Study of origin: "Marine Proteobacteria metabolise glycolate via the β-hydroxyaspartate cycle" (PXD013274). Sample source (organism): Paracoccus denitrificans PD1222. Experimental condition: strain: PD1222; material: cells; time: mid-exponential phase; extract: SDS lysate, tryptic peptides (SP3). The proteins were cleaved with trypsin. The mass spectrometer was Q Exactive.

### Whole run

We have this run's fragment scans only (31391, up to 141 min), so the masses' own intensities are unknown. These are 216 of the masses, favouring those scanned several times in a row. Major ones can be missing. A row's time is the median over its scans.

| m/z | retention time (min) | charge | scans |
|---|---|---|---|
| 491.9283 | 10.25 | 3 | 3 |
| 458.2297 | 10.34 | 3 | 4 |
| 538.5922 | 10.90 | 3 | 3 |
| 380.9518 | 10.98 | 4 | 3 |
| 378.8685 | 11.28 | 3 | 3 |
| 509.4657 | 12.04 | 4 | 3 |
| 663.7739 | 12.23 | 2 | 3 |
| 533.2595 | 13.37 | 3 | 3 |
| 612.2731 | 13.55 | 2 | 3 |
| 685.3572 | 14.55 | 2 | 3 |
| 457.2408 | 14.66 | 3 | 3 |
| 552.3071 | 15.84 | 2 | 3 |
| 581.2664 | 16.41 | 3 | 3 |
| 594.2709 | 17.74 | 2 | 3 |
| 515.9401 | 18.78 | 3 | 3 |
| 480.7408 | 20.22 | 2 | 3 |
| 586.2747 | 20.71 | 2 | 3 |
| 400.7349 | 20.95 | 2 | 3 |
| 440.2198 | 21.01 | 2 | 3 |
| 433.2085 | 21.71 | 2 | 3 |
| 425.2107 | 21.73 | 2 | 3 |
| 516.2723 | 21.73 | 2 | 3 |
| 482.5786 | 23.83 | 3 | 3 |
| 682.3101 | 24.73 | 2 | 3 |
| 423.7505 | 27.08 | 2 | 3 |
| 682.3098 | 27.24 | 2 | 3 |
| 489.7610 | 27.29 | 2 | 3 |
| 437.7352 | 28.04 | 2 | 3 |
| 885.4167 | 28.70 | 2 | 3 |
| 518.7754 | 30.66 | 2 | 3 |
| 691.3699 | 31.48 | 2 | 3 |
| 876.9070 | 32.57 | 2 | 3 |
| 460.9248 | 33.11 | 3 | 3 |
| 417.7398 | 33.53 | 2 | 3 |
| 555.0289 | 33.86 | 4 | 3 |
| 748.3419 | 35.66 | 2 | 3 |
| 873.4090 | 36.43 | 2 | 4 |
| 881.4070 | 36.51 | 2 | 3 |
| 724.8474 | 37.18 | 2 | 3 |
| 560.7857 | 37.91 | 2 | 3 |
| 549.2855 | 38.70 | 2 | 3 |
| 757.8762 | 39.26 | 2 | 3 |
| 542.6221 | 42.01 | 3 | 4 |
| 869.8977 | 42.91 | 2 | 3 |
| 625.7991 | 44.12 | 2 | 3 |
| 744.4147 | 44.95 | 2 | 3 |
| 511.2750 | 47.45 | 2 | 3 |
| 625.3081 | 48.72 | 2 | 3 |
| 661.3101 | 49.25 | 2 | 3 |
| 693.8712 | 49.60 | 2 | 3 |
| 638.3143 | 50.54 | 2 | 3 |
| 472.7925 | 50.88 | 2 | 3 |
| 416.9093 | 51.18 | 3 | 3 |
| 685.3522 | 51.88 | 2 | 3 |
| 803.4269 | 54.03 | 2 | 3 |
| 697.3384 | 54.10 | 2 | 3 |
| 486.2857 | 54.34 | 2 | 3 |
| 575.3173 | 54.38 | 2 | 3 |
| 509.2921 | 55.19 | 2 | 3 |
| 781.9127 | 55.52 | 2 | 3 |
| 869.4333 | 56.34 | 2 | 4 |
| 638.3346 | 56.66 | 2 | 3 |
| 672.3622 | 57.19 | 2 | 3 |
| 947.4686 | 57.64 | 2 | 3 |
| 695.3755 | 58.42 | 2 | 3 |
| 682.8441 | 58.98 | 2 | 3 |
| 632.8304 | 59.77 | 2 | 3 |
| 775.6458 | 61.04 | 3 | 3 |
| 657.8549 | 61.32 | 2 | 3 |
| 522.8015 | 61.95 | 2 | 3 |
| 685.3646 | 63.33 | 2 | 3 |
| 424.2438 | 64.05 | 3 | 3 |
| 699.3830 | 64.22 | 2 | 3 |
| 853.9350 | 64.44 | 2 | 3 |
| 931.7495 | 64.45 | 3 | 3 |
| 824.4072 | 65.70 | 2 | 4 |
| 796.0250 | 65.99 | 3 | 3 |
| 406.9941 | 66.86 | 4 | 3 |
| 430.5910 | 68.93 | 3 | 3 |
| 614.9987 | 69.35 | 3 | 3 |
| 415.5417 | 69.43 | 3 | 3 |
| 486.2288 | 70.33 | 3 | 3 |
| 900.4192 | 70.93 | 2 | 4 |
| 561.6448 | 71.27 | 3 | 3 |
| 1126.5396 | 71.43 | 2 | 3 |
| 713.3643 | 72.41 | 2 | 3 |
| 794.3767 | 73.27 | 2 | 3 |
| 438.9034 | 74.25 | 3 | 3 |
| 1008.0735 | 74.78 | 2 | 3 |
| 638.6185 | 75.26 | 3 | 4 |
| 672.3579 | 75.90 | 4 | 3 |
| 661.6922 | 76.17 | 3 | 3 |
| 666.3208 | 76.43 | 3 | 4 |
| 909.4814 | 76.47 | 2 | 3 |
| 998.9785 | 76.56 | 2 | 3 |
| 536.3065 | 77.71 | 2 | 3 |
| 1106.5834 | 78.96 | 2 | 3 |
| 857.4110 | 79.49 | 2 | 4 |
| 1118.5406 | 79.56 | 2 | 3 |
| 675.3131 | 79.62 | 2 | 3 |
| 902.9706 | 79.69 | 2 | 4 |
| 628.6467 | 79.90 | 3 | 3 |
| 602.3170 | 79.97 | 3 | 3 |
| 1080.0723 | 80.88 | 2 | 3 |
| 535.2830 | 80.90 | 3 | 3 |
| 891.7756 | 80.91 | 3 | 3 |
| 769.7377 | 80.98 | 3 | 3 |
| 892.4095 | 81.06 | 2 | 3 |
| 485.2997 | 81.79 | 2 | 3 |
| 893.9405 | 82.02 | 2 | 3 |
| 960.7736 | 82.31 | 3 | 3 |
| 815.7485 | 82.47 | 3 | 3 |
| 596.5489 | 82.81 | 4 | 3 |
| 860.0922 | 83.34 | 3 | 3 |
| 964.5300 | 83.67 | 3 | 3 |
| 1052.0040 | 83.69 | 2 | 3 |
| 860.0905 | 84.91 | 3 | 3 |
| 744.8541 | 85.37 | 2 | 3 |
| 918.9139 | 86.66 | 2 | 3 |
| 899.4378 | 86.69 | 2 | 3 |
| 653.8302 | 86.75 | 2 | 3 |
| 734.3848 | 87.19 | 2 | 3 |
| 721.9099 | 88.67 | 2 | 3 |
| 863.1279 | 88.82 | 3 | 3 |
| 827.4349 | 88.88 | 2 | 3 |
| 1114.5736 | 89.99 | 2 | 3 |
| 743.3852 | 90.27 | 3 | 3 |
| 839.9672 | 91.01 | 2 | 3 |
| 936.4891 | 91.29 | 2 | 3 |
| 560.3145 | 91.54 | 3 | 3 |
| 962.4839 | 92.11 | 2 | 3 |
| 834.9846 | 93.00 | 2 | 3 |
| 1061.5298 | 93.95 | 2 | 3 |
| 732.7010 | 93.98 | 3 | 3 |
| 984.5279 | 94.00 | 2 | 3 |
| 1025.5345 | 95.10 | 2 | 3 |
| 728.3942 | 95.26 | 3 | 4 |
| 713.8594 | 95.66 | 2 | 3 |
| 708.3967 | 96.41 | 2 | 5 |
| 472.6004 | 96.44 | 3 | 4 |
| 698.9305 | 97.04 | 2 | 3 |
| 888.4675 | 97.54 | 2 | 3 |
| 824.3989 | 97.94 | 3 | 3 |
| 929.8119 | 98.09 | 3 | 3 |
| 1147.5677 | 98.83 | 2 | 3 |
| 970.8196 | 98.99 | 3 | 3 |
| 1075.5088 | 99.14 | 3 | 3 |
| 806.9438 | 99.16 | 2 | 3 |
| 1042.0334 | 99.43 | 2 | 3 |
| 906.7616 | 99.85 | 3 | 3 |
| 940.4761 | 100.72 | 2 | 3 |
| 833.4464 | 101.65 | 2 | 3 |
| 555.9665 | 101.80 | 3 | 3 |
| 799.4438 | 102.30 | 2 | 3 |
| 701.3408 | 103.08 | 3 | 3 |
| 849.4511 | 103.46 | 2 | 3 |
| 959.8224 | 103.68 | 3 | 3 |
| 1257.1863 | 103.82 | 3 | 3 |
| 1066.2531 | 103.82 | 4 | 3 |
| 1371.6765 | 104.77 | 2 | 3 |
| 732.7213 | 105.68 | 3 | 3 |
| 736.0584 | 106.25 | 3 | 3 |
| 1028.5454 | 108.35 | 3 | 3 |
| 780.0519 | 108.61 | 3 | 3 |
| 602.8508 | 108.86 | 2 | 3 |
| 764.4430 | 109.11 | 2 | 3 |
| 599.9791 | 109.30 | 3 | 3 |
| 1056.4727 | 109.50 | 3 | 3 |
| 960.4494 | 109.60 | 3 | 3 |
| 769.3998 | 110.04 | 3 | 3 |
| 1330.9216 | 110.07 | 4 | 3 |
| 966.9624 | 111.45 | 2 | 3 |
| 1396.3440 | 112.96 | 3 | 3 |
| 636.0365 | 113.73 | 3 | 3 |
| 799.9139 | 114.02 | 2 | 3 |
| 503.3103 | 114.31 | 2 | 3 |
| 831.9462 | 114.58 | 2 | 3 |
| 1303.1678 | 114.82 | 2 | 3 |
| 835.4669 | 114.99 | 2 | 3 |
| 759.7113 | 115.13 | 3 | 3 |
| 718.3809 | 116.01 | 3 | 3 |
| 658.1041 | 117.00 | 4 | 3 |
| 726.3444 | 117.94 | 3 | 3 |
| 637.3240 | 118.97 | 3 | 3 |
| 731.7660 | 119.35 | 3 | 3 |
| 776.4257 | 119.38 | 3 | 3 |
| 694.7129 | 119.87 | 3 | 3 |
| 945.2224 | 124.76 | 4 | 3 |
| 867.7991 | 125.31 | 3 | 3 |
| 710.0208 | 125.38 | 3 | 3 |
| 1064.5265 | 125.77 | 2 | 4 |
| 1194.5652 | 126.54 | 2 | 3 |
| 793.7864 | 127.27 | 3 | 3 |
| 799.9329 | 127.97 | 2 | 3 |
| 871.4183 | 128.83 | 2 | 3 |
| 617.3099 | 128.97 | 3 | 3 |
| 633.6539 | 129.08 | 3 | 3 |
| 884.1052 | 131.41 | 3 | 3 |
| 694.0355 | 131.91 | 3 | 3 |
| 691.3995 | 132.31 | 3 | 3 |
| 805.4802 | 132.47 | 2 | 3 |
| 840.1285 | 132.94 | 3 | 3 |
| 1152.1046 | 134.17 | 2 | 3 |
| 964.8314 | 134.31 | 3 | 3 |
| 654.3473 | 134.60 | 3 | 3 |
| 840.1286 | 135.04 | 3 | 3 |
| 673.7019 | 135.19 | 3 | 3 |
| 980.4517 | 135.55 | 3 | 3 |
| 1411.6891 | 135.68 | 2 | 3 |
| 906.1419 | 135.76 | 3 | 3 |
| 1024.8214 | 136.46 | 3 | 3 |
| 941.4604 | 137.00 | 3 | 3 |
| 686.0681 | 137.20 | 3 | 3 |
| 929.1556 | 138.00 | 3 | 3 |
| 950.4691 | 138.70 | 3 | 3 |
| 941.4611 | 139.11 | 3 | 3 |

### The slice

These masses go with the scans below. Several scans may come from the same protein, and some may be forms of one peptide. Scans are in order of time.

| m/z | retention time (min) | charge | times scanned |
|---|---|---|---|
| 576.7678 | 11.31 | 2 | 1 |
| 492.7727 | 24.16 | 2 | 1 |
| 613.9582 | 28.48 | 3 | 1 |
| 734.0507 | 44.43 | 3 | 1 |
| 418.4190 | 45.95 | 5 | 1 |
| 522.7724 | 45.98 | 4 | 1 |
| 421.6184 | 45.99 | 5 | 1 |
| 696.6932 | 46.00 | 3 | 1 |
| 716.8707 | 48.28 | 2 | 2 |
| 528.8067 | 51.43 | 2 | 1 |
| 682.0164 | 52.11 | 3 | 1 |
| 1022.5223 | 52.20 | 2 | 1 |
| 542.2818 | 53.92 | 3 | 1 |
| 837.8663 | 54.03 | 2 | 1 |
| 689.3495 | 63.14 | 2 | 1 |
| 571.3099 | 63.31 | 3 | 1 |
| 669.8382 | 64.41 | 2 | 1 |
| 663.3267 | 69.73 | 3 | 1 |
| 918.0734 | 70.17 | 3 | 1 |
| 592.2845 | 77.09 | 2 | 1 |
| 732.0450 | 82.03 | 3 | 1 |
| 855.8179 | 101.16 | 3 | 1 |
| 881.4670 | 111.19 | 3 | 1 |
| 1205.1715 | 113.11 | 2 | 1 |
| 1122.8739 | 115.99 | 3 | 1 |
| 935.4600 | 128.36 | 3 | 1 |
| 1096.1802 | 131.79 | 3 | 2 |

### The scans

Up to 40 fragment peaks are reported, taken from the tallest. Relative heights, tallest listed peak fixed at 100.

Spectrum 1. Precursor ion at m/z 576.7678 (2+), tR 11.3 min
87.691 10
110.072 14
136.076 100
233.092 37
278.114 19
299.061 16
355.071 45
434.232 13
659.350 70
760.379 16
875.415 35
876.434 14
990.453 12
Peptide: YNDTPQTASR (confidence 80%) or other (confidence 20%)
From: 3-oxoacyl-[acyl-carrier-protein] synthase 1 (Pden_1650, A1B2K3), if the peptide is right
Peaks accounted for: Imm-Y (136.076) | y6 (659.350) | y8 (875.415) | b2 (278.114) | y4 (434.232)

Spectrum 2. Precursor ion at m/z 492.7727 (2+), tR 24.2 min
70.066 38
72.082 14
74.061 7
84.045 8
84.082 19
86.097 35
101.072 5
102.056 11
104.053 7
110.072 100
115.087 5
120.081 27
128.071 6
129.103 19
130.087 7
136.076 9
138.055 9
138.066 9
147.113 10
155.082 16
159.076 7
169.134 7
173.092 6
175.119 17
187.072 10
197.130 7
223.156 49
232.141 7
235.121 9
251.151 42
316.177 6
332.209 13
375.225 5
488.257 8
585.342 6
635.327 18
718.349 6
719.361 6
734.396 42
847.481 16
Peptide: HLVFGAGQR (confidence 99%)
From: Iron-containing alcohol dehydrogenase (Pden_0242, A1AYL2)
Peaks accounted for: Imm-H (110.072) | a2 (223.156) | y7 (734.396) | b2 (251.151) | Imm-L/I (86.097) | Imm-F (120.081) | y6 (635.327) | y1 (175.119) | y8 (847.481) | Imm-V (72.082) | b3-18 (332.209) | Imm-Q-17 (84.045) | y5 (488.257) | Imm-Q (101.072)

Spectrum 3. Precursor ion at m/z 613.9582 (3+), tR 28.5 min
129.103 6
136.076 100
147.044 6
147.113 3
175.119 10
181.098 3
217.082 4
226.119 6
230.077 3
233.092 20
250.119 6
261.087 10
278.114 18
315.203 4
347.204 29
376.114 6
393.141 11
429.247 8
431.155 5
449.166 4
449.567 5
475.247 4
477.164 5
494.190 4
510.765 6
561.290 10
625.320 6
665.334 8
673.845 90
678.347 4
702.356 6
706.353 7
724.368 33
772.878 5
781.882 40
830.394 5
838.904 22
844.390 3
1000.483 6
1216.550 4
Peptide: YNDTPQTASRPFDATR (confidence 99%)
From: 3-oxoacyl-[acyl-carrier-protein] synthase 1 (Pden_1650, A1B2K3)
Peaks accounted for: Imm-Y (136.076) | y12(2+) (673.845) | y14(2+) (781.882) | y13(2+) (724.368) | y3 (347.204) | y15(2+) (838.904) | b2 (278.114) | b3 (393.141) | b2-17 (261.087) | y1 (175.119) | y10(2+) (561.290) | y12-17(2+) (665.334) | y6 (706.353) | y11(2+) (625.320) | int PQ (226.119) | b3-17 (376.114) | y9(2+) (510.765) | a2 (250.119) | y14-18(2+) (772.878) | y15-17(2+) (830.394) | b4-17 (477.164) | int DT (217.082) | y8(2+) (475.247) | b4 (494.190) | int ND (230.077)

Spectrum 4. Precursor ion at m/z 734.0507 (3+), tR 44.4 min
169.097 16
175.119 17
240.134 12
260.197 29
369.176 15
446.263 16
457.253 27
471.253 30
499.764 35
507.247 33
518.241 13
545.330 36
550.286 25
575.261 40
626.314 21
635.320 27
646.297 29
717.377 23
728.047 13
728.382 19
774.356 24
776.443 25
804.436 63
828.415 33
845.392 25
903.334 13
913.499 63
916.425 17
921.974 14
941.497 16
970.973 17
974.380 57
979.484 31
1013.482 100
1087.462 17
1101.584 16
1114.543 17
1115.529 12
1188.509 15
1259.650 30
Peptide: RISYVNAHGTSTPVGDVGEIK (confidence 90%)
From: 3-oxoacyl-[acyl-carrier-protein] synthase 1 (Pden_1650, A1B2K3)
Peaks accounted for: b7 (804.436) | y9 (913.499) | y5 (545.330) | b9(2+) (499.764) | b16(2+) (828.415) | y13 (1259.650) | b8(2+) (471.253) | y2 (260.197) | y9(2+) (457.253) | b12-18(2+) (635.320) | a7 (776.443) | b10(2+) (550.286) | y7 (717.377) | precursor-17(3+) (728.382) | b19(2+) (970.973) | y11 (1101.584) | b8 (941.497) | y4 (446.263) | int PVGD (369.176) | precursor-18(3+) (728.047)
Probably mixed in: GFDHSAAC(cam)GAITPAAQAGPMDR [z=3] - y1 (175.119) | y4 (518.241) | y5 (575.261) | y6 (646.297) | y7 (774.356) | y8 (845.392) | b10 (974.380) | y10 (1013.482) | b11 (1087.462) | b12 (1188.509)

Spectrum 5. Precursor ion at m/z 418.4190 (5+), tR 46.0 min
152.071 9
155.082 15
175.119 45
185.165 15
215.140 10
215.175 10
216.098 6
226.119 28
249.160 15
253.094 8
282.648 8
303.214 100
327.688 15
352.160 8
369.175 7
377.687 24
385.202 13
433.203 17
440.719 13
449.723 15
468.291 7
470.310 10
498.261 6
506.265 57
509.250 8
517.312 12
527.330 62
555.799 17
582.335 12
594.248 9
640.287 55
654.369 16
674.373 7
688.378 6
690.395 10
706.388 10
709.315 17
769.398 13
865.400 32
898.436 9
Peptide: SQVHGMPQIVLEDHVDKR (confidence 99%)
From: 3-oxoacyl-[acyl-carrier-protein] synthase 1 (Pden_1650, A1B2K3)
Peaks accounted for: y2 (303.214) | y8(2+) (506.265) | b6 (640.287) | y1 (175.119) | b8 (865.400) | int PQ (226.119) | y9(2+) (555.799) | b8(2+) (433.203) | y5 (654.369) | y7(2+) (449.723) | y5(2+) (327.688) | y6 (769.398) | y6(2+) (385.202) | y7-18(2+) (440.719) | y4 (517.312) | y7 (898.436) | b5 (509.250) | int DHV (352.160) | int DH (253.094) | b7(2+) (369.175) | b2 (216.098)

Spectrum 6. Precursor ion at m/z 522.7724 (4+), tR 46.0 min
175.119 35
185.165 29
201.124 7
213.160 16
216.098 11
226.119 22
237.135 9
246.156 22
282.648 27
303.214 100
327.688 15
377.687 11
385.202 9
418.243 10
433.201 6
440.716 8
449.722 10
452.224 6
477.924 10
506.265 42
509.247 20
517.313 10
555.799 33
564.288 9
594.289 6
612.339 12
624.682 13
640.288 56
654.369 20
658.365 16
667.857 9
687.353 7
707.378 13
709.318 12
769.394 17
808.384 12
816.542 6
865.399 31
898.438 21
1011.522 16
The same neutral mass as scan 5, at another charge and at about the same time. Recurring here: scan 5's y5, y5(2+), y6, y6(2+), y7, y7(2+), y8(2+) and y9(2+).
Peptide: SQVHGMPQIVLEDHVDKR (confidence 99%)
From: 3-oxoacyl-[acyl-carrier-protein] synthase 1 (Pden_1650, A1B2K3)
Peaks accounted for: y2 (303.214) | b6 (640.288) | y8(2+) (506.265) | y1 (175.119) | y9(2+) (555.799) | b8 (865.399) | int IV-28 (185.165) | int PQ (226.119) | y7 (898.438) | y5 (654.369) | b5 (509.247) | y6 (769.394) | int IV (213.160) | y8 (1011.522) | y5(2+) (327.688) | y10(2+) (612.339) | b2 (216.098) | y4 (517.313) | y7(2+) (449.722) | y3 (418.243) | y6(2+) (385.202) | int VH (237.135) | y11-17(2+) (667.857) | y7-18(2+) (440.716) | b8(2+) (433.201) | b4 (452.224)

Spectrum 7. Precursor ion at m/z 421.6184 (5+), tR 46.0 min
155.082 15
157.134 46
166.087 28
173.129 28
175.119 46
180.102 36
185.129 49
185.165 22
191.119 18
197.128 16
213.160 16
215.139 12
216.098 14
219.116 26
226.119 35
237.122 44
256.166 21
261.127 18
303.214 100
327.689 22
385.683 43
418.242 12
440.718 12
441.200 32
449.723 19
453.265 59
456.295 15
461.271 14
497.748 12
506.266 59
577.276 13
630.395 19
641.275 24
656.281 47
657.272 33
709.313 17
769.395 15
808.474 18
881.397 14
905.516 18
Relative to scan 6, the neutral mass is about 16.00 Da heavier. The peaks in common include scan 6's b2, y1, y2, y3, y5(2+), y6, y7(2+) and y8(2+). Moved by the same mass, divided by the ion's charge: scan 6's b6 to 656.281, b8 to 881.397, b8(2+) to 441.200.
Peptide: SQVHGM(ox)PQIVLEDHVDKR (confidence 99%)
From: 3-oxoacyl-[acyl-carrier-protein] synthase 1 (Pden_1650, A1B2K3)
Peaks accounted for: y2 (303.214) | y8(2+) (506.266) | b6 (656.281) | y1 (175.119) | b8(2+) (441.200) | y5(2+) (327.689) | y7(2+) (449.723) | y6 (769.395) | b8 (881.397) | b2 (216.098) | y3 (418.242) | y7-18(2+) (440.718) | b9(2+) (497.748)

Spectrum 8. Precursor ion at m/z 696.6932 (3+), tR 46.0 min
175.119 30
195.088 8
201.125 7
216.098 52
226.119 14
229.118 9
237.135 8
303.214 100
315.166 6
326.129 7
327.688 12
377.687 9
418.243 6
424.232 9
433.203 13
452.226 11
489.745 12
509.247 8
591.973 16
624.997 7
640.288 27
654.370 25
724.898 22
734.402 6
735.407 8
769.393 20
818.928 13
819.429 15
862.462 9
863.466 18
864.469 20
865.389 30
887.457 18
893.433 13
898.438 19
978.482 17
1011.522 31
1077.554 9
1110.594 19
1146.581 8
The same neutral mass as scan 5, at another charge and at about the same time. Recurring here: that scan's b6, b8(2+), y1, y2, y5, y5(2+), y6 and y7.
Peptide: SQVHGMPQIVLEDHVDKR (confidence 99%)
From: 3-oxoacyl-[acyl-carrier-protein] synthase 1 (Pden_1650, A1B2K3)
Peaks accounted for: y2 (303.214) | b2 (216.098) | y8 (1011.522) | y1 (175.119) | b6 (640.288) | y5 (654.370) | y12(2+) (724.898) | y6 (769.393) | y7 (898.438) | y9 (1110.594) | y15(2+) (887.457) | b9 (978.482) | y15(3+) (591.973) | y14(2+) M+1 (819.429) | int PQ (226.119) | y14(2+) (818.928) | b8(2+) (433.203) | b16(2+) (893.433) | y5(2+) (327.688) | b9(2+) (489.745) | b4 (452.226) | a4 (424.232) | b10 (1077.554) | int HG (195.088) | b5 (509.247) | int VH (237.135) | int HGM (326.129) | y16(3+) (624.997) | b3 (315.166) | y3 (418.243)

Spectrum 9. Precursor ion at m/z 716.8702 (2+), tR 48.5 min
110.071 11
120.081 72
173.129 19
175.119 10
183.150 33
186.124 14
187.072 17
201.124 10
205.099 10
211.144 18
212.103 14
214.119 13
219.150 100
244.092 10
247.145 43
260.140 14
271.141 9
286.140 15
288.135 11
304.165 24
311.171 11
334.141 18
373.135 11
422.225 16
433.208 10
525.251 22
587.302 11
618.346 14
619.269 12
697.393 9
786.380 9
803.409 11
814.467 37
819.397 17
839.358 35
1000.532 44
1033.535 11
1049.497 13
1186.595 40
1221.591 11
Peptide: VFGEGEVPPVSSTK (confidence 90%)
From: 3-oxoacyl-[acyl-carrier-protein] synthase 1 (Pden_1650, A1B2K3)
Peaks accounted for: a2 (219.150) | Imm-F (120.081) | y10 (1000.532) | b2 (247.145) | y12 (1186.595) | y8 (814.467) | b3 (304.165) | int FGE (334.141) | int GE (187.072) | y4 (422.225) | int GEV (286.140) | y6 (618.346) | b6 (619.269) | int GEGE (373.135) | int FG (205.099) | int GEG (244.092) | b4 (433.208) | y7-18 (697.393)
Probably mixed in: NVGMTIGADGSISGR [z=2] - y1 (175.119) | b2 (214.119) | b3 (271.141) | y9 (819.397) | y11 (1033.535) | y13 (1221.591)

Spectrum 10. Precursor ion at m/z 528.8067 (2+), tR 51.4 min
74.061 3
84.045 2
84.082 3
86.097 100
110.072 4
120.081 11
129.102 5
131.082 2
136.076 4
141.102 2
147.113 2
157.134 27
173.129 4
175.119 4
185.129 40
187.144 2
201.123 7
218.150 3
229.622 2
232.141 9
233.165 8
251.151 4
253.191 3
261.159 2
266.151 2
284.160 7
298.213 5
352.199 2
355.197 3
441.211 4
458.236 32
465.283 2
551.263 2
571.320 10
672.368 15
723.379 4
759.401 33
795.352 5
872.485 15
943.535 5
Peptide: LALSTLPEGR (confidence 99%)
From: 3-oxoacyl-[acyl-carrier-protein] synthase 1 (Pden_1650, A1B2K3)
Peaks accounted for: Imm-L/I (86.097) | b2 (185.129) | y7 (759.401) | y4 (458.236) | a2 (157.134) | y6 (672.368) | y8 (872.485) | y5 (571.320) | y2 (232.141) | int LS (201.123) | b3 (298.213) | y4-17 (441.211) | int LS-28 (173.129) | y1 (175.119) | Imm-T (74.061) | Imm-E-18 (84.045)

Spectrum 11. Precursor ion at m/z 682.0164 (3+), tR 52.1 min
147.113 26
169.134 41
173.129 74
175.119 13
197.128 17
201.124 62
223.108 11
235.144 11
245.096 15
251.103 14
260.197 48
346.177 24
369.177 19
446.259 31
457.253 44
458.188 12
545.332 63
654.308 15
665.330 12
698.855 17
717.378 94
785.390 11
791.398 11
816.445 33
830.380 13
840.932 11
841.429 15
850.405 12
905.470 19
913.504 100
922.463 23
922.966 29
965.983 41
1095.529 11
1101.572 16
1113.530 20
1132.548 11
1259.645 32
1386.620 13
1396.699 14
Against scan 4, this peptide measures about 156.10 Da lighter. Recurring here: that scan's y2, y4, y5, y7, y9, y9(2+), y11 and y13. Shifted by that mass: that scan's b8 to 785.390 (b7 here).
Peptide: ISYVNAHGTSTPVGDVGEIK (confidence 99%)
From: 3-oxoacyl-[acyl-carrier-protein] synthase 1 (Pden_1650, A1B2K3)
Peaks accounted for: y9 (913.504) | y7 (717.378) | a2 (173.129) | y5 (545.332) | b2 (201.124) | y2 (260.197) | y9(2+) (457.253) | y19(2+) (965.983) | int PV-28 (169.134) | y8 (816.445) | y13 (1259.645) | y4 (446.259) | y18(2+) M+1 (922.966) | y1 (147.113) | b3-18 (346.177) | y18(2+) (922.463) | b11-18 (1113.530) | int PVGD (369.177) | y14(2+) (698.855) | int PV (197.128) | y11 (1101.572) | y17(2+) M+1 (841.429) | int SY (251.103) | y14 (1396.699) | y17(2+) (840.932) | b7 (785.390) | int SY-28 (223.108) | y16(2+) (791.398)

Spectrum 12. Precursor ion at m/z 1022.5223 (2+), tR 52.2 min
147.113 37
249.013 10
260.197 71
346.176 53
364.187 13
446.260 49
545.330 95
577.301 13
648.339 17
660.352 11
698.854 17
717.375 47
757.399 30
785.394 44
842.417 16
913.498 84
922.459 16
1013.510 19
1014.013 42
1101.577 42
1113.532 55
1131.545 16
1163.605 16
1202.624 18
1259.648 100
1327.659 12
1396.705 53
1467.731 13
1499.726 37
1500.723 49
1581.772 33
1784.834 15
Same neutral mass as scan 11, at another charge and at about the same time. Shared peaks include scan 11's y5, y7, y9, y11, y13, y14, y14(2+) and y18(2+).
Peptide: ISYVNAHGTSTPVGDVGEIK (confidence 99%)
From: 3-oxoacyl-[acyl-carrier-protein] synthase 1 (Pden_1650, A1B2K3)
Peaks accounted for: y13 (1259.648) | y5 (545.330) | y9 (913.498) | y2 (260.197) | b11-18 (1113.532) | b3-18 (346.176) | y14 (1396.705) | y4 (446.260) | b15 M+1 (1500.723) | y7 (717.375) | b7 (785.394) | y11 (1101.577) | precursor-17(2+) (1014.013) | y1 (147.113) | b15 (1499.726) | y16 (1581.772) | a7 (757.399) | precursor-18(2+) (1013.510) | y12 (1202.624) | y14(2+) (698.854) | b6 (648.339) | b8 (842.417) | y18(2+) (922.459) | b11 (1131.545) | b18 (1784.834) | b3 (364.187) | y15 (1467.731) | b5 (577.301) | b13 (1327.659) | y6 (660.352)

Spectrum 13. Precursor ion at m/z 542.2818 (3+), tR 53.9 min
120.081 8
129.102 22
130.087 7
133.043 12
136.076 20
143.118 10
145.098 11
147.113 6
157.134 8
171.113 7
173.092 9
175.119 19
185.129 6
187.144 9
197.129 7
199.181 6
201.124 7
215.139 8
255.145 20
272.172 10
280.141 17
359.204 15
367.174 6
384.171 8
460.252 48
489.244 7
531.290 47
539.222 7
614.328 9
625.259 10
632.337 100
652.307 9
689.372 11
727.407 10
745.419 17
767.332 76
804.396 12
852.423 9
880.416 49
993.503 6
Peptide: AAHSGDLDLLTATSPR (confidence 99%)
From: Iron-containing alcohol dehydrogenase (Pden_0242, A1AYL2)
Peaks accounted for: y6 (632.337) | b8 (767.332) | b9 (880.416) | y4 (460.252) | y5 (531.290) | y2-17 (255.145) | y1 (175.119) | b3 (280.141) | y7 (745.419) | y3 (359.204) | int TA-28 (145.098) | y7-18 (727.407) | y2 (272.172) | int LT-28 (187.144) | a9 (852.423) | b7 (652.307) | int TA (173.092) | y6-18 (614.328) | b8(2+) (384.171) | int LT (215.139) | int LT-18 (197.129) | b6 (539.222) | b10 (993.503) | b4 (367.174)

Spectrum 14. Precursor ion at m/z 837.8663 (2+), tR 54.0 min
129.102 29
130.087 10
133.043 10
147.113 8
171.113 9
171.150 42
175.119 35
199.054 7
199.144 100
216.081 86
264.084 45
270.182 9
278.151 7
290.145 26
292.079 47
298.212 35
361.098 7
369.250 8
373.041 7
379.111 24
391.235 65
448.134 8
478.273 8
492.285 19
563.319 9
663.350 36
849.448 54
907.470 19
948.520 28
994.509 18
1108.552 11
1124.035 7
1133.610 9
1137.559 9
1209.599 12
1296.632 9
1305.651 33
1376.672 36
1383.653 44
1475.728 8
Peptide: C(cam)MSSTNSAC(cam)LATPFK (confidence 99%)
From: 3-oxoacyl-[acyl-carrier-protein] synthase 1 (Pden_1650, A1B2K3)
Peaks accounted for: y3 (391.235) | b2 (292.079) | a2 (264.084) | y13 (1383.653) | y1-18 (129.102) | b3 (379.111) | y4 (492.285) | y8 (907.470) | y9 (994.509) | y11 (1209.599) | y10 (1108.552) | y1-17 (130.087) | a1 (133.043) | y12 (1296.632) | y5 (563.319) | y1 (147.113) | b4-18 (448.134) | b3-18 (361.098)

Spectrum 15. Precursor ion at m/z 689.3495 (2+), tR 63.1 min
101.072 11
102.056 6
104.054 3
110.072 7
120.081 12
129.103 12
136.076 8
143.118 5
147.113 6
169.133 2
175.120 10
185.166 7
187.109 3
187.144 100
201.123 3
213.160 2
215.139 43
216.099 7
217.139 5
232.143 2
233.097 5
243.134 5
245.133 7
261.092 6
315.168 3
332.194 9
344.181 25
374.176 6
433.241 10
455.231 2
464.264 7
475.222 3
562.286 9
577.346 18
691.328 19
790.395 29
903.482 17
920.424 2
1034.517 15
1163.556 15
Peptide: TLEMLVEETNAK (confidence 99%)
From: Amino acid/amide ABC transporter substrate-binding protein, HAAT family (Pden_4797, A1BBG4)
Peaks accounted for: a2 (187.144) | b2 (215.139) | y7 (790.395) | b3 (344.181) | y6 (691.328) | y8 (903.482) | y10 (1163.556) | y9 (1034.517) | y1-18 (129.103) | y4 (433.241) | y5 (562.286) | y3 (332.194) | int LV-28 (185.166) | int ML (245.133) | int TN (216.099) | int LEM (374.176) | int EM (261.092) | Imm-E (102.056) | y1 (147.113) | int EM-28 (233.097) | int ML-28 (217.139) | int LE (243.134) | y2-17 (201.123) | Imm-M (104.054) | b4 (475.222) | y3-17 (315.168) | int LV (213.160)

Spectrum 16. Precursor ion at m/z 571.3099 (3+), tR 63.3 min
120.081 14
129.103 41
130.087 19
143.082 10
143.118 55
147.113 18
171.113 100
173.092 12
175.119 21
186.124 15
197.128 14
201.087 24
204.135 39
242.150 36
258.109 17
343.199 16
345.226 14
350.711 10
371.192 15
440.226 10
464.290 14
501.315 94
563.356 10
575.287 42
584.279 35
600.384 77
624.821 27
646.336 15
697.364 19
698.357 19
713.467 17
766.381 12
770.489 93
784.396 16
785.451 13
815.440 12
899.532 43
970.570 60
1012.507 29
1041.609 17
Peptide: RPADSGLSLDHVFIGK (confidence 99%)
From: Iron-containing alcohol dehydrogenase (Pden_0242, A1AYL2)
Peaks accounted for: b11(2+) (575.287) | y1-18 (129.103) | y2 (204.135) | b6 (584.279) | b10 (1012.507) | b12(2+) (624.821) | b13(2+) (698.357) | y1-17 (130.087) | b7 (697.364) | y1 (147.113) | b8 (784.396) | y2-18 (186.124) | y4 (464.290) | Imm-F (120.081) | y7 (815.440) | b8-18 (766.381) | y6(2+) (350.711) | b4 (440.226) | y5 (563.356)
Probably mixed in: VAAEGLVGVAVR [z=2] - b2 (171.113) | y1 (175.119) | b3 (242.150) | y3 (345.226) | b4 (371.192) | y5 (501.315) | y6 (600.384) | y7 (713.467) | y8 (770.489) | y9 (899.532) | y10 (970.570) | y11 (1041.609)

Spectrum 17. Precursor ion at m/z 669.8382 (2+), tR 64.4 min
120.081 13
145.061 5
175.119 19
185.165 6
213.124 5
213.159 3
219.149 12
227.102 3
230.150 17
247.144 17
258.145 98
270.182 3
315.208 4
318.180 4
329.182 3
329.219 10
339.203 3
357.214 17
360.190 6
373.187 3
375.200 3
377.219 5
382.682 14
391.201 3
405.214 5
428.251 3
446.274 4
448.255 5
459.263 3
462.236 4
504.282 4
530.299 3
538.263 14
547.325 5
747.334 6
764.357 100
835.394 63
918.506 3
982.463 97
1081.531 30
Peptide: SGIVFAPEYAER (confidence 99%)
From: 3-oxoacyl-[acyl-carrier-protein] synthase 1 (Pden_1650, A1B2K3)
Peaks accounted for: y6 (764.357) | b3 (258.145) | y8 (982.463) | y7 (835.394) | y9 (1081.531) | y1 (175.119) | b4 (357.214) | a3 (230.150) | int VF (247.144) | y6(2+) (382.682) | y4 (538.263) | Imm-F (120.081) | int VF-28 (219.149) | a4 (329.219) | int IV-28 (185.165) | y6-17 (747.334) | b2 (145.061) | int VFA (318.180) | b5 (504.282) | b4-18 (339.203) | int PE (227.102) | int IV (213.159) | y3 (375.200) | int GIV (270.182)

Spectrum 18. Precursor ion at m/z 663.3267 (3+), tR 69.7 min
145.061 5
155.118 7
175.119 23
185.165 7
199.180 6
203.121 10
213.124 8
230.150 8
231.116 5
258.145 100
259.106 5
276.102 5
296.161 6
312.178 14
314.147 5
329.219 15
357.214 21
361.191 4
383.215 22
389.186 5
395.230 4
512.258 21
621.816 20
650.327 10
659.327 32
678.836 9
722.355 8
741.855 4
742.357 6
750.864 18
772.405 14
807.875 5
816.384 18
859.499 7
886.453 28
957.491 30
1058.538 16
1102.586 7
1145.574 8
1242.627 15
Peptide: SGLVMGSGGPSTANLFEAHR (confidence 99%)
From: 3-oxoacyl-[acyl-carrier-protein] synthase 1 (Pden_1650, A1B2K3)
Peaks accounted for: b3 (258.145) | y5 (659.327) | y8 (957.491) | y7 (886.453) | y1 (175.119) | y3 (383.215) | b4 (357.214) | y4 (512.258) | y11(2+) (621.816) | y15(2+) (750.864) | y16(2+) (816.384) | y9 (1058.538) | a4 (329.219) | y11 (1242.627) | y6 (772.405) | y2 (312.178) | int VM-28 (203.121) | y12(2+) (650.327) | y13(2+) (678.836) | y14(2+) (722.355) | a3 (230.150) | y10 (1145.574) | y15-17(2+) (742.357) | b2 (145.061) | int MGS (276.102) | int VM (231.116) | int GSGG (259.106) | y16-17(2+) (807.875) | y15-18(2+) (741.855)

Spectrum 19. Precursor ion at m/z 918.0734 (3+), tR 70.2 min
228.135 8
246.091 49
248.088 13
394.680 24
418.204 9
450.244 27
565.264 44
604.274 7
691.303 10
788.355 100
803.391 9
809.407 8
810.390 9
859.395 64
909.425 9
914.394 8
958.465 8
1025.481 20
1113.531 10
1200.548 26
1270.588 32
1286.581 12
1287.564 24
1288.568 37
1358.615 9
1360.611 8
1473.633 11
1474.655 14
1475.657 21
Peptide: IYAEVTGYGATSDGYDMVAPSGEGGER (confidence 90%)
From: 3-oxoacyl-[acyl-carrier-protein] synthase 1 (Pden_1650, A1B2K3)
Peaks accounted for: y8 (788.355) | y9 (859.395) | y8(2+) (394.680) | b10 (1025.481) | y7 (691.303) | y4 (418.204) | y10 (958.465) | y6 (604.274)

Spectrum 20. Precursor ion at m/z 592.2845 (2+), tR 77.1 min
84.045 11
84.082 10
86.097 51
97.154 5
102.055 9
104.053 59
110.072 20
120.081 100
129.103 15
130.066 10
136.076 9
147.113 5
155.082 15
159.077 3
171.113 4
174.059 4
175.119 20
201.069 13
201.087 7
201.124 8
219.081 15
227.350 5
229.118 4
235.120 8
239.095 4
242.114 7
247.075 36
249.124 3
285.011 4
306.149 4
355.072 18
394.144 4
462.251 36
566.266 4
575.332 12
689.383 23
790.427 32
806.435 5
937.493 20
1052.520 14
Peptide: MDFTNLGVMR (confidence 99%)
From: Iron-containing alcohol dehydrogenase (Pden_0242, A1AYL2)
Peaks accounted for: Imm-F (120.081) | Imm-M (104.053) | Imm-L/I (86.097) | y4 (462.251) | b2 (247.075) | y7 (790.427) | y6 (689.383) | y8 (937.493) | y1 (175.119) | a2 (219.081) | y9 (1052.520) | y5 (575.332) | b3 (394.144) | int LG (171.113) | int FT (249.124)

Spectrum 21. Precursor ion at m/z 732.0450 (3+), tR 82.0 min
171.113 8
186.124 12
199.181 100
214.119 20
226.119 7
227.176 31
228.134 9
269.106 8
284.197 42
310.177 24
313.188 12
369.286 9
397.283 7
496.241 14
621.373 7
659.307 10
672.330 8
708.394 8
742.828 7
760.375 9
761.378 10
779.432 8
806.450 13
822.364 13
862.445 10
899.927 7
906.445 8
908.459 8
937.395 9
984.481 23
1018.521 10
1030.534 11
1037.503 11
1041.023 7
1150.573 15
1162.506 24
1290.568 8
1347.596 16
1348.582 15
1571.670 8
Peptide: IIGLLLSHGGAPQDYYGEYK (confidence 99%)
From: Iron-containing alcohol dehydrogenase (Pden_0242, A1AYL2)
Peaks accounted for: a2 (199.181) | b3 (284.197) | b2 (227.176) | y9 (1162.506) | y2 (310.177) | y18(2+) (984.481) | y12 (1347.596) | y4 (496.241) | y6 (822.364) | y5 (659.307) | y7 (937.395) | a4 (369.286) | y11 (1290.568) | y14 (1571.670) | int IG (171.113) | y13(2+) (742.828) | int PQ (226.119) | y19(2+) (1041.023) | b4 (397.283)

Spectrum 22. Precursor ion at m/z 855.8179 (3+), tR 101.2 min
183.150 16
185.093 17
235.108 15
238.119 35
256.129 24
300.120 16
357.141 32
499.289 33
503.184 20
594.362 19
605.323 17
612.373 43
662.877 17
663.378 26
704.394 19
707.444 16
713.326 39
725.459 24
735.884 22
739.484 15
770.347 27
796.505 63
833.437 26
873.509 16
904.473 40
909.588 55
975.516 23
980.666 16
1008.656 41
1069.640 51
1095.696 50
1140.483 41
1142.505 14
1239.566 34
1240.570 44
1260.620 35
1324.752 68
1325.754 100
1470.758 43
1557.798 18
Peptide: RVVITGLGIVSPIGNNAAEVTESLR (confidence 90%)
From: 3-oxoacyl-[acyl-carrier-protein] synthase 1 (Pden_1650, A1B2K3)
Peaks accounted for: b8 (796.505) | b9 (909.588) | b11 (1095.696) | y14 (1470.758) | b10 (1008.656) | y8 (904.473) | y12 (1260.620) | y7 (833.437) | y9 (975.516) | y14(2+) (735.884) | y6 (704.394) | y15 (1557.798) | y5 (605.323) | a10 (980.666) | b7 (739.484)

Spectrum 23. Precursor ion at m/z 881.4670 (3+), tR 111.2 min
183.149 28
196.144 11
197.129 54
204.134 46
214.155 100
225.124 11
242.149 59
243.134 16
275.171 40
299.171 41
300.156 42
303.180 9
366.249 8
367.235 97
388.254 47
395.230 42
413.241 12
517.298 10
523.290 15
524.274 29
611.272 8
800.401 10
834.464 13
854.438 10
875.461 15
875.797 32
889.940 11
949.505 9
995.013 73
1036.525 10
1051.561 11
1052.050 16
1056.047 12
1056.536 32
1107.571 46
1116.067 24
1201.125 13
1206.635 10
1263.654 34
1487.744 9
Peptide: QLGIELPLYQSHGVASDGFIELAGK (confidence 99%)
From: Amino acid/amide ABC transporter substrate-binding protein, HAAT family (Pden_4797, A1BBG4)
Peaks accounted for: a2 (214.155) | y19(2+) (995.013) | b2 (242.149) | y4 (388.254) | y11 (1107.571) | y2 (204.134) | int GIE (300.156) | b4-17 (395.230) | b3 (299.171) | y3 (275.171) | y13 (1263.654) | precursor-17(3+) (875.797) | b5-17 (524.274) | y21(2+) (1116.067) | int IE (243.134) | precursor-18(3+) (875.461) | b5-18 (523.290) | y23(2+) (1201.125) | y8 (834.464) | int LGIE (413.241) | y20(2+) (1051.561) | y17(2+) (889.940) | b2-17 (225.124) | y10 (1036.525) | y12 (1206.635) | y5 (517.298) | y9 (949.505) | y15 (1487.744)

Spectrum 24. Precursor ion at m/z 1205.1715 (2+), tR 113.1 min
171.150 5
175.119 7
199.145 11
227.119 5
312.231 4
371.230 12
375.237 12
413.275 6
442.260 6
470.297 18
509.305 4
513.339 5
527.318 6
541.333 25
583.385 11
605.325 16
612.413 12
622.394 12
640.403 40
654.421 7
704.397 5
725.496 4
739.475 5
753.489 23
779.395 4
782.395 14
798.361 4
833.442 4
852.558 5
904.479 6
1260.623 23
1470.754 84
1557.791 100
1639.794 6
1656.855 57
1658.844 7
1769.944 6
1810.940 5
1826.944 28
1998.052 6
Compared with scan 22, the neutral mass is about 156.10 Da lighter. Recurring here: scan 22's y5, y6, y7, y8, y12, y14 and y15. Shifted by that mass: that scan's b7 to 583.385 (b6 here), b8 to 640.403 (b7 here), b9 to 753.489 (b8 here), b10 to 852.558 (b9 here).
Peptide: VVITGLGIVSPIGNNAAEVTESLR (confidence 99%)
From: 3-oxoacyl-[acyl-carrier-protein] synthase 1 (Pden_1650, A1B2K3)
Peaks accounted for: y15 (1557.791) | y14 (1470.754) | y16 (1656.855) | b7 (640.403) | y18 (1826.944) | y12 (1260.623) | b8 (753.489) | b5 (470.297) | y5 (605.325) | b7-18 (622.394) | int VITG (371.230) | y3 (375.237) | a7 (612.413) | b2 (199.145) | b6 (583.385) | y1 (175.119) | y17 (1769.944) | b4 (413.275) | y8 (904.479) | a2 (171.150) | y6 (704.397) | b9 (852.558) | y15(2+) (779.395) | a8 (725.496) | y7 (833.442) | b3 (312.231)

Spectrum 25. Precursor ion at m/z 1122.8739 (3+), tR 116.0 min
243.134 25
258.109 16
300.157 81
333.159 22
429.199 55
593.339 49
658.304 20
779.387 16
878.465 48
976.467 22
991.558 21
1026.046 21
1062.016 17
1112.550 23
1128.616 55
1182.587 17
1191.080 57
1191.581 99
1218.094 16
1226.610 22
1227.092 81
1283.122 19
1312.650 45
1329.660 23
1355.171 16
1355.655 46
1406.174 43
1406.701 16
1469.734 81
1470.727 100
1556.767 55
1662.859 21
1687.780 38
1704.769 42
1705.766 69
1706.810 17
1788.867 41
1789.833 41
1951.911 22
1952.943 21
Peptide: DALEQTSGLAGTTGIYTMSPEDHLGLDLSAFR (confidence 90%)
From: Amino acid/amide ABC transporter substrate-binding protein, HAAT family (Pden_4797, A1BBG4)
Peaks accounted for: y13 M+1 (1470.727) | y22(2+) M+1 (1191.581) | b3 (300.157) | y13 (1469.734) | y22(2+) (1191.080) | y14 (1556.767) | y10 (1128.616) | b4 (429.199) | y5 (593.339) | y8 (878.465) | y12-17 (1355.655) | y16 (1788.867) | y15 (1687.780) | int LE (243.134) | y17(2+) (976.467) | y17 (1951.911) | y23(2+) (1226.610) | y9 (991.558) | b6 (658.304) | y24(2+) (1283.122) | y26(2+) (1355.171) | int EQ (258.109) | y23-17(2+) (1218.094)

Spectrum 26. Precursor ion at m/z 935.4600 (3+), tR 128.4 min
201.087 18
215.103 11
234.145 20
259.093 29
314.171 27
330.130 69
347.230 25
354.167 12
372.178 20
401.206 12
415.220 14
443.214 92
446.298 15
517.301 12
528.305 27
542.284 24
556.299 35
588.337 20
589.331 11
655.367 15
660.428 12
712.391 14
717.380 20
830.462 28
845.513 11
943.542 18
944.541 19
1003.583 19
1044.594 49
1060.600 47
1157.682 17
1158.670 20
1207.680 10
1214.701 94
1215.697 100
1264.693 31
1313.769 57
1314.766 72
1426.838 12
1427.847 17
Peptide: VDDVDFDSVLSNSFGFGGTNATLVLSK (confidence 90%)
From: 3-oxoacyl-[acyl-carrier-protein] synthase 1 (Pden_1650, A1B2K3)
Peaks accounted for: b3 (330.130) | y11 (1060.600) | y13 (1264.693) | y3 (347.230) | y2 (234.145) | y10 (1003.583) | y4 (446.298) | int DSVL (415.220) | y6 (660.428) | y8 (845.513) | b2 (215.103) | y12 (1207.680)
Probably mixed in: LAEEIVGLTLLEAQELK [z=2] - b3 (314.171) | b4 (443.214) | y4 (517.301) | b5 (556.299) | y5 (588.337) | b6 (655.367) | b7 (712.391) | y6 (717.380) | y7 (830.462) | y8 (943.542) | y9 (1044.594) | y10 (1157.682) | y11 (1214.701) | y12 (1313.769)

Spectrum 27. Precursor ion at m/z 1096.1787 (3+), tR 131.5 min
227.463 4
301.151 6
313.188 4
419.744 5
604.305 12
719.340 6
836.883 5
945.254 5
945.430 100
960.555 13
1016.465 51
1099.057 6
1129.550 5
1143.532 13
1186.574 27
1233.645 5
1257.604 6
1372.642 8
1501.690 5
Peptide: FMGAGAAYNFIAMQQAIEDAGLAPEDVSNER (confidence 90%)
From: 3-oxoacyl-[acyl-carrier-protein] synthase 1 (Pden_1650, A1B2K3)
Peaks accounted for: y8 (945.430) | y9 (1016.465) | y11 (1186.574) | b11 (1143.532) | y5 (604.305) | y13 (1372.642) | int VSN (301.151) | y6 (719.340) | y12 (1257.604) | y10 (1129.550) | y14 (1501.690) | int QAI (313.188)

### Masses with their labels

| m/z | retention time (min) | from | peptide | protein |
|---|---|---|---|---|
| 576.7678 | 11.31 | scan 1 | YNDTPQTASR (uncertain) | 3-oxoacyl-[acyl-carrier-protein] synthase 1 (A1B2K3), if the peptide is right |
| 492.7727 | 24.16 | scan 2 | HLVFGAGQR | Iron-containing alcohol dehydrogenase (A1AYL2) |
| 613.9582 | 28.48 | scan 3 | YNDTPQTASRPFDATR | 3-oxoacyl-[acyl-carrier-protein] synthase 1 (A1B2K3) |
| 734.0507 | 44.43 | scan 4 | RISYVNAHGTSTPVGDVGEIK | 3-oxoacyl-[acyl-carrier-protein] synthase 1 (A1B2K3) |
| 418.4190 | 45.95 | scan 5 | SQVHGMPQIVLEDHVDKR | 3-oxoacyl-[acyl-carrier-protein] synthase 1 (A1B2K3) |
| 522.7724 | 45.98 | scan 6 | SQVHGMPQIVLEDHVDKR | 3-oxoacyl-[acyl-carrier-protein] synthase 1 (A1B2K3) |
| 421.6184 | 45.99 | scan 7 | SQVHGM(ox)PQIVLEDHVDKR | 3-oxoacyl-[acyl-carrier-protein] synthase 1 (A1B2K3) |
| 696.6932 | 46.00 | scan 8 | SQVHGMPQIVLEDHVDKR | 3-oxoacyl-[acyl-carrier-protein] synthase 1 (A1B2K3) |
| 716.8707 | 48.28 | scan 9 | VFGEGEVPPVSSTK | 3-oxoacyl-[acyl-carrier-protein] synthase 1 (A1B2K3) |
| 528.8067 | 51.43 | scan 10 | LALSTLPEGR | 3-oxoacyl-[acyl-carrier-protein] synthase 1 (A1B2K3) |
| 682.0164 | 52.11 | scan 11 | ISYVNAHGTSTPVGDVGEIK | 3-oxoacyl-[acyl-carrier-protein] synthase 1 (A1B2K3) |
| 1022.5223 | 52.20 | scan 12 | ISYVNAHGTSTPVGDVGEIK | 3-oxoacyl-[acyl-carrier-protein] synthase 1 (A1B2K3) |
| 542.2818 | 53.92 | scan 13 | AAHSGDLDLLTATSPR | Iron-containing alcohol dehydrogenase (A1AYL2) |
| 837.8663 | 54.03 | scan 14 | C(cam)MSSTNSAC(cam)LATPFK | 3-oxoacyl-[acyl-carrier-protein] synthase 1 (A1B2K3) |
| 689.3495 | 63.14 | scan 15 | TLEMLVEETNAK | Amino acid/amide ABC transporter substrate-binding protein, HAAT family (A1BBG4) |
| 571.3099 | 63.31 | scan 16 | RPADSGLSLDHVFIGK | Iron-containing alcohol dehydrogenase (A1AYL2) |
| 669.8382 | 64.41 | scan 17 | SGIVFAPEYAER | 3-oxoacyl-[acyl-carrier-protein] synthase 1 (A1B2K3) |
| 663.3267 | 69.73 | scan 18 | SGLVMGSGGPSTANLFEAHR | 3-oxoacyl-[acyl-carrier-protein] synthase 1 (A1B2K3) |
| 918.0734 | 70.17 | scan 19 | IYAEVTGYGATSDGYDMVAPSGEGGER | 3-oxoacyl-[acyl-carrier-protein] synthase 1 (A1B2K3) |
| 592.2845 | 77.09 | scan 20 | MDFTNLGVMR | Iron-containing alcohol dehydrogenase (A1AYL2) |
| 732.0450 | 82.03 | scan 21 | IIGLLLSHGGAPQDYYGEYK | Iron-containing alcohol dehydrogenase (A1AYL2) |
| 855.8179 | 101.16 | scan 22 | RVVITGLGIVSPIGNNAAEVTESLR | 3-oxoacyl-[acyl-carrier-protein] synthase 1 (A1B2K3) |
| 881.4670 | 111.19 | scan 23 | QLGIELPLYQSHGVASDGFIELAGK | Amino acid/amide ABC transporter substrate-binding protein, HAAT family (A1BBG4) |
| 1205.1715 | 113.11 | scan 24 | VVITGLGIVSPIGNNAAEVTESLR | 3-oxoacyl-[acyl-carrier-protein] synthase 1 (A1B2K3) |
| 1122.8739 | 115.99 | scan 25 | DALEQTSGLAGTTGIYTMSPEDHLGLDLSAFR | Amino acid/amide ABC transporter substrate-binding protein, HAAT family (A1BBG4) |
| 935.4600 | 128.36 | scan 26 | VDDVDFDSVLSNSFGFGGTNATLVLSK | 3-oxoacyl-[acyl-carrier-protein] synthase 1 (A1B2K3) |
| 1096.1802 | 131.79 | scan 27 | FMGAGAAYNFIAMQQAIEDAGLAPEDVSNER | 3-oxoacyl-[acyl-carrier-protein] synthase 1 (A1B2K3) |

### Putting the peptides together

- Scans 2, 13, 16, 20 and 21: 5 peptides of Iron-containing alcohol dehydrogenase (Pden_0242, A1AYL2). These scans cover residues 1-10, 14-22, 108-127, 210-225 and 398-413 of its 418 residues.
- Scans 3, 4, 5, 6, 7, 8, 9, 10, 11, 12, 14, 17, 18, 19, 22, 24, 26 and 27: 14 peptides of 3-oxoacyl-[acyl-carrier-protein] synthase 1 (Pden_1650, A1B2K3). These scans cover residues 3-27, 31-42, 46-63, 67-117, 136-150, 210-225, 252-278, 282-312, 317-330 and 380-406 of its 409 residues. Scan 1 may belong here too.
- Scans 15, 23 and 25: 3 peptides of Amino acid/amide ABC transporter substrate-binding protein, HAAT family (Pden_4797, A1BBG4). These scans cover residues 48-59, 238-262 and 337-368 of its 381 residues.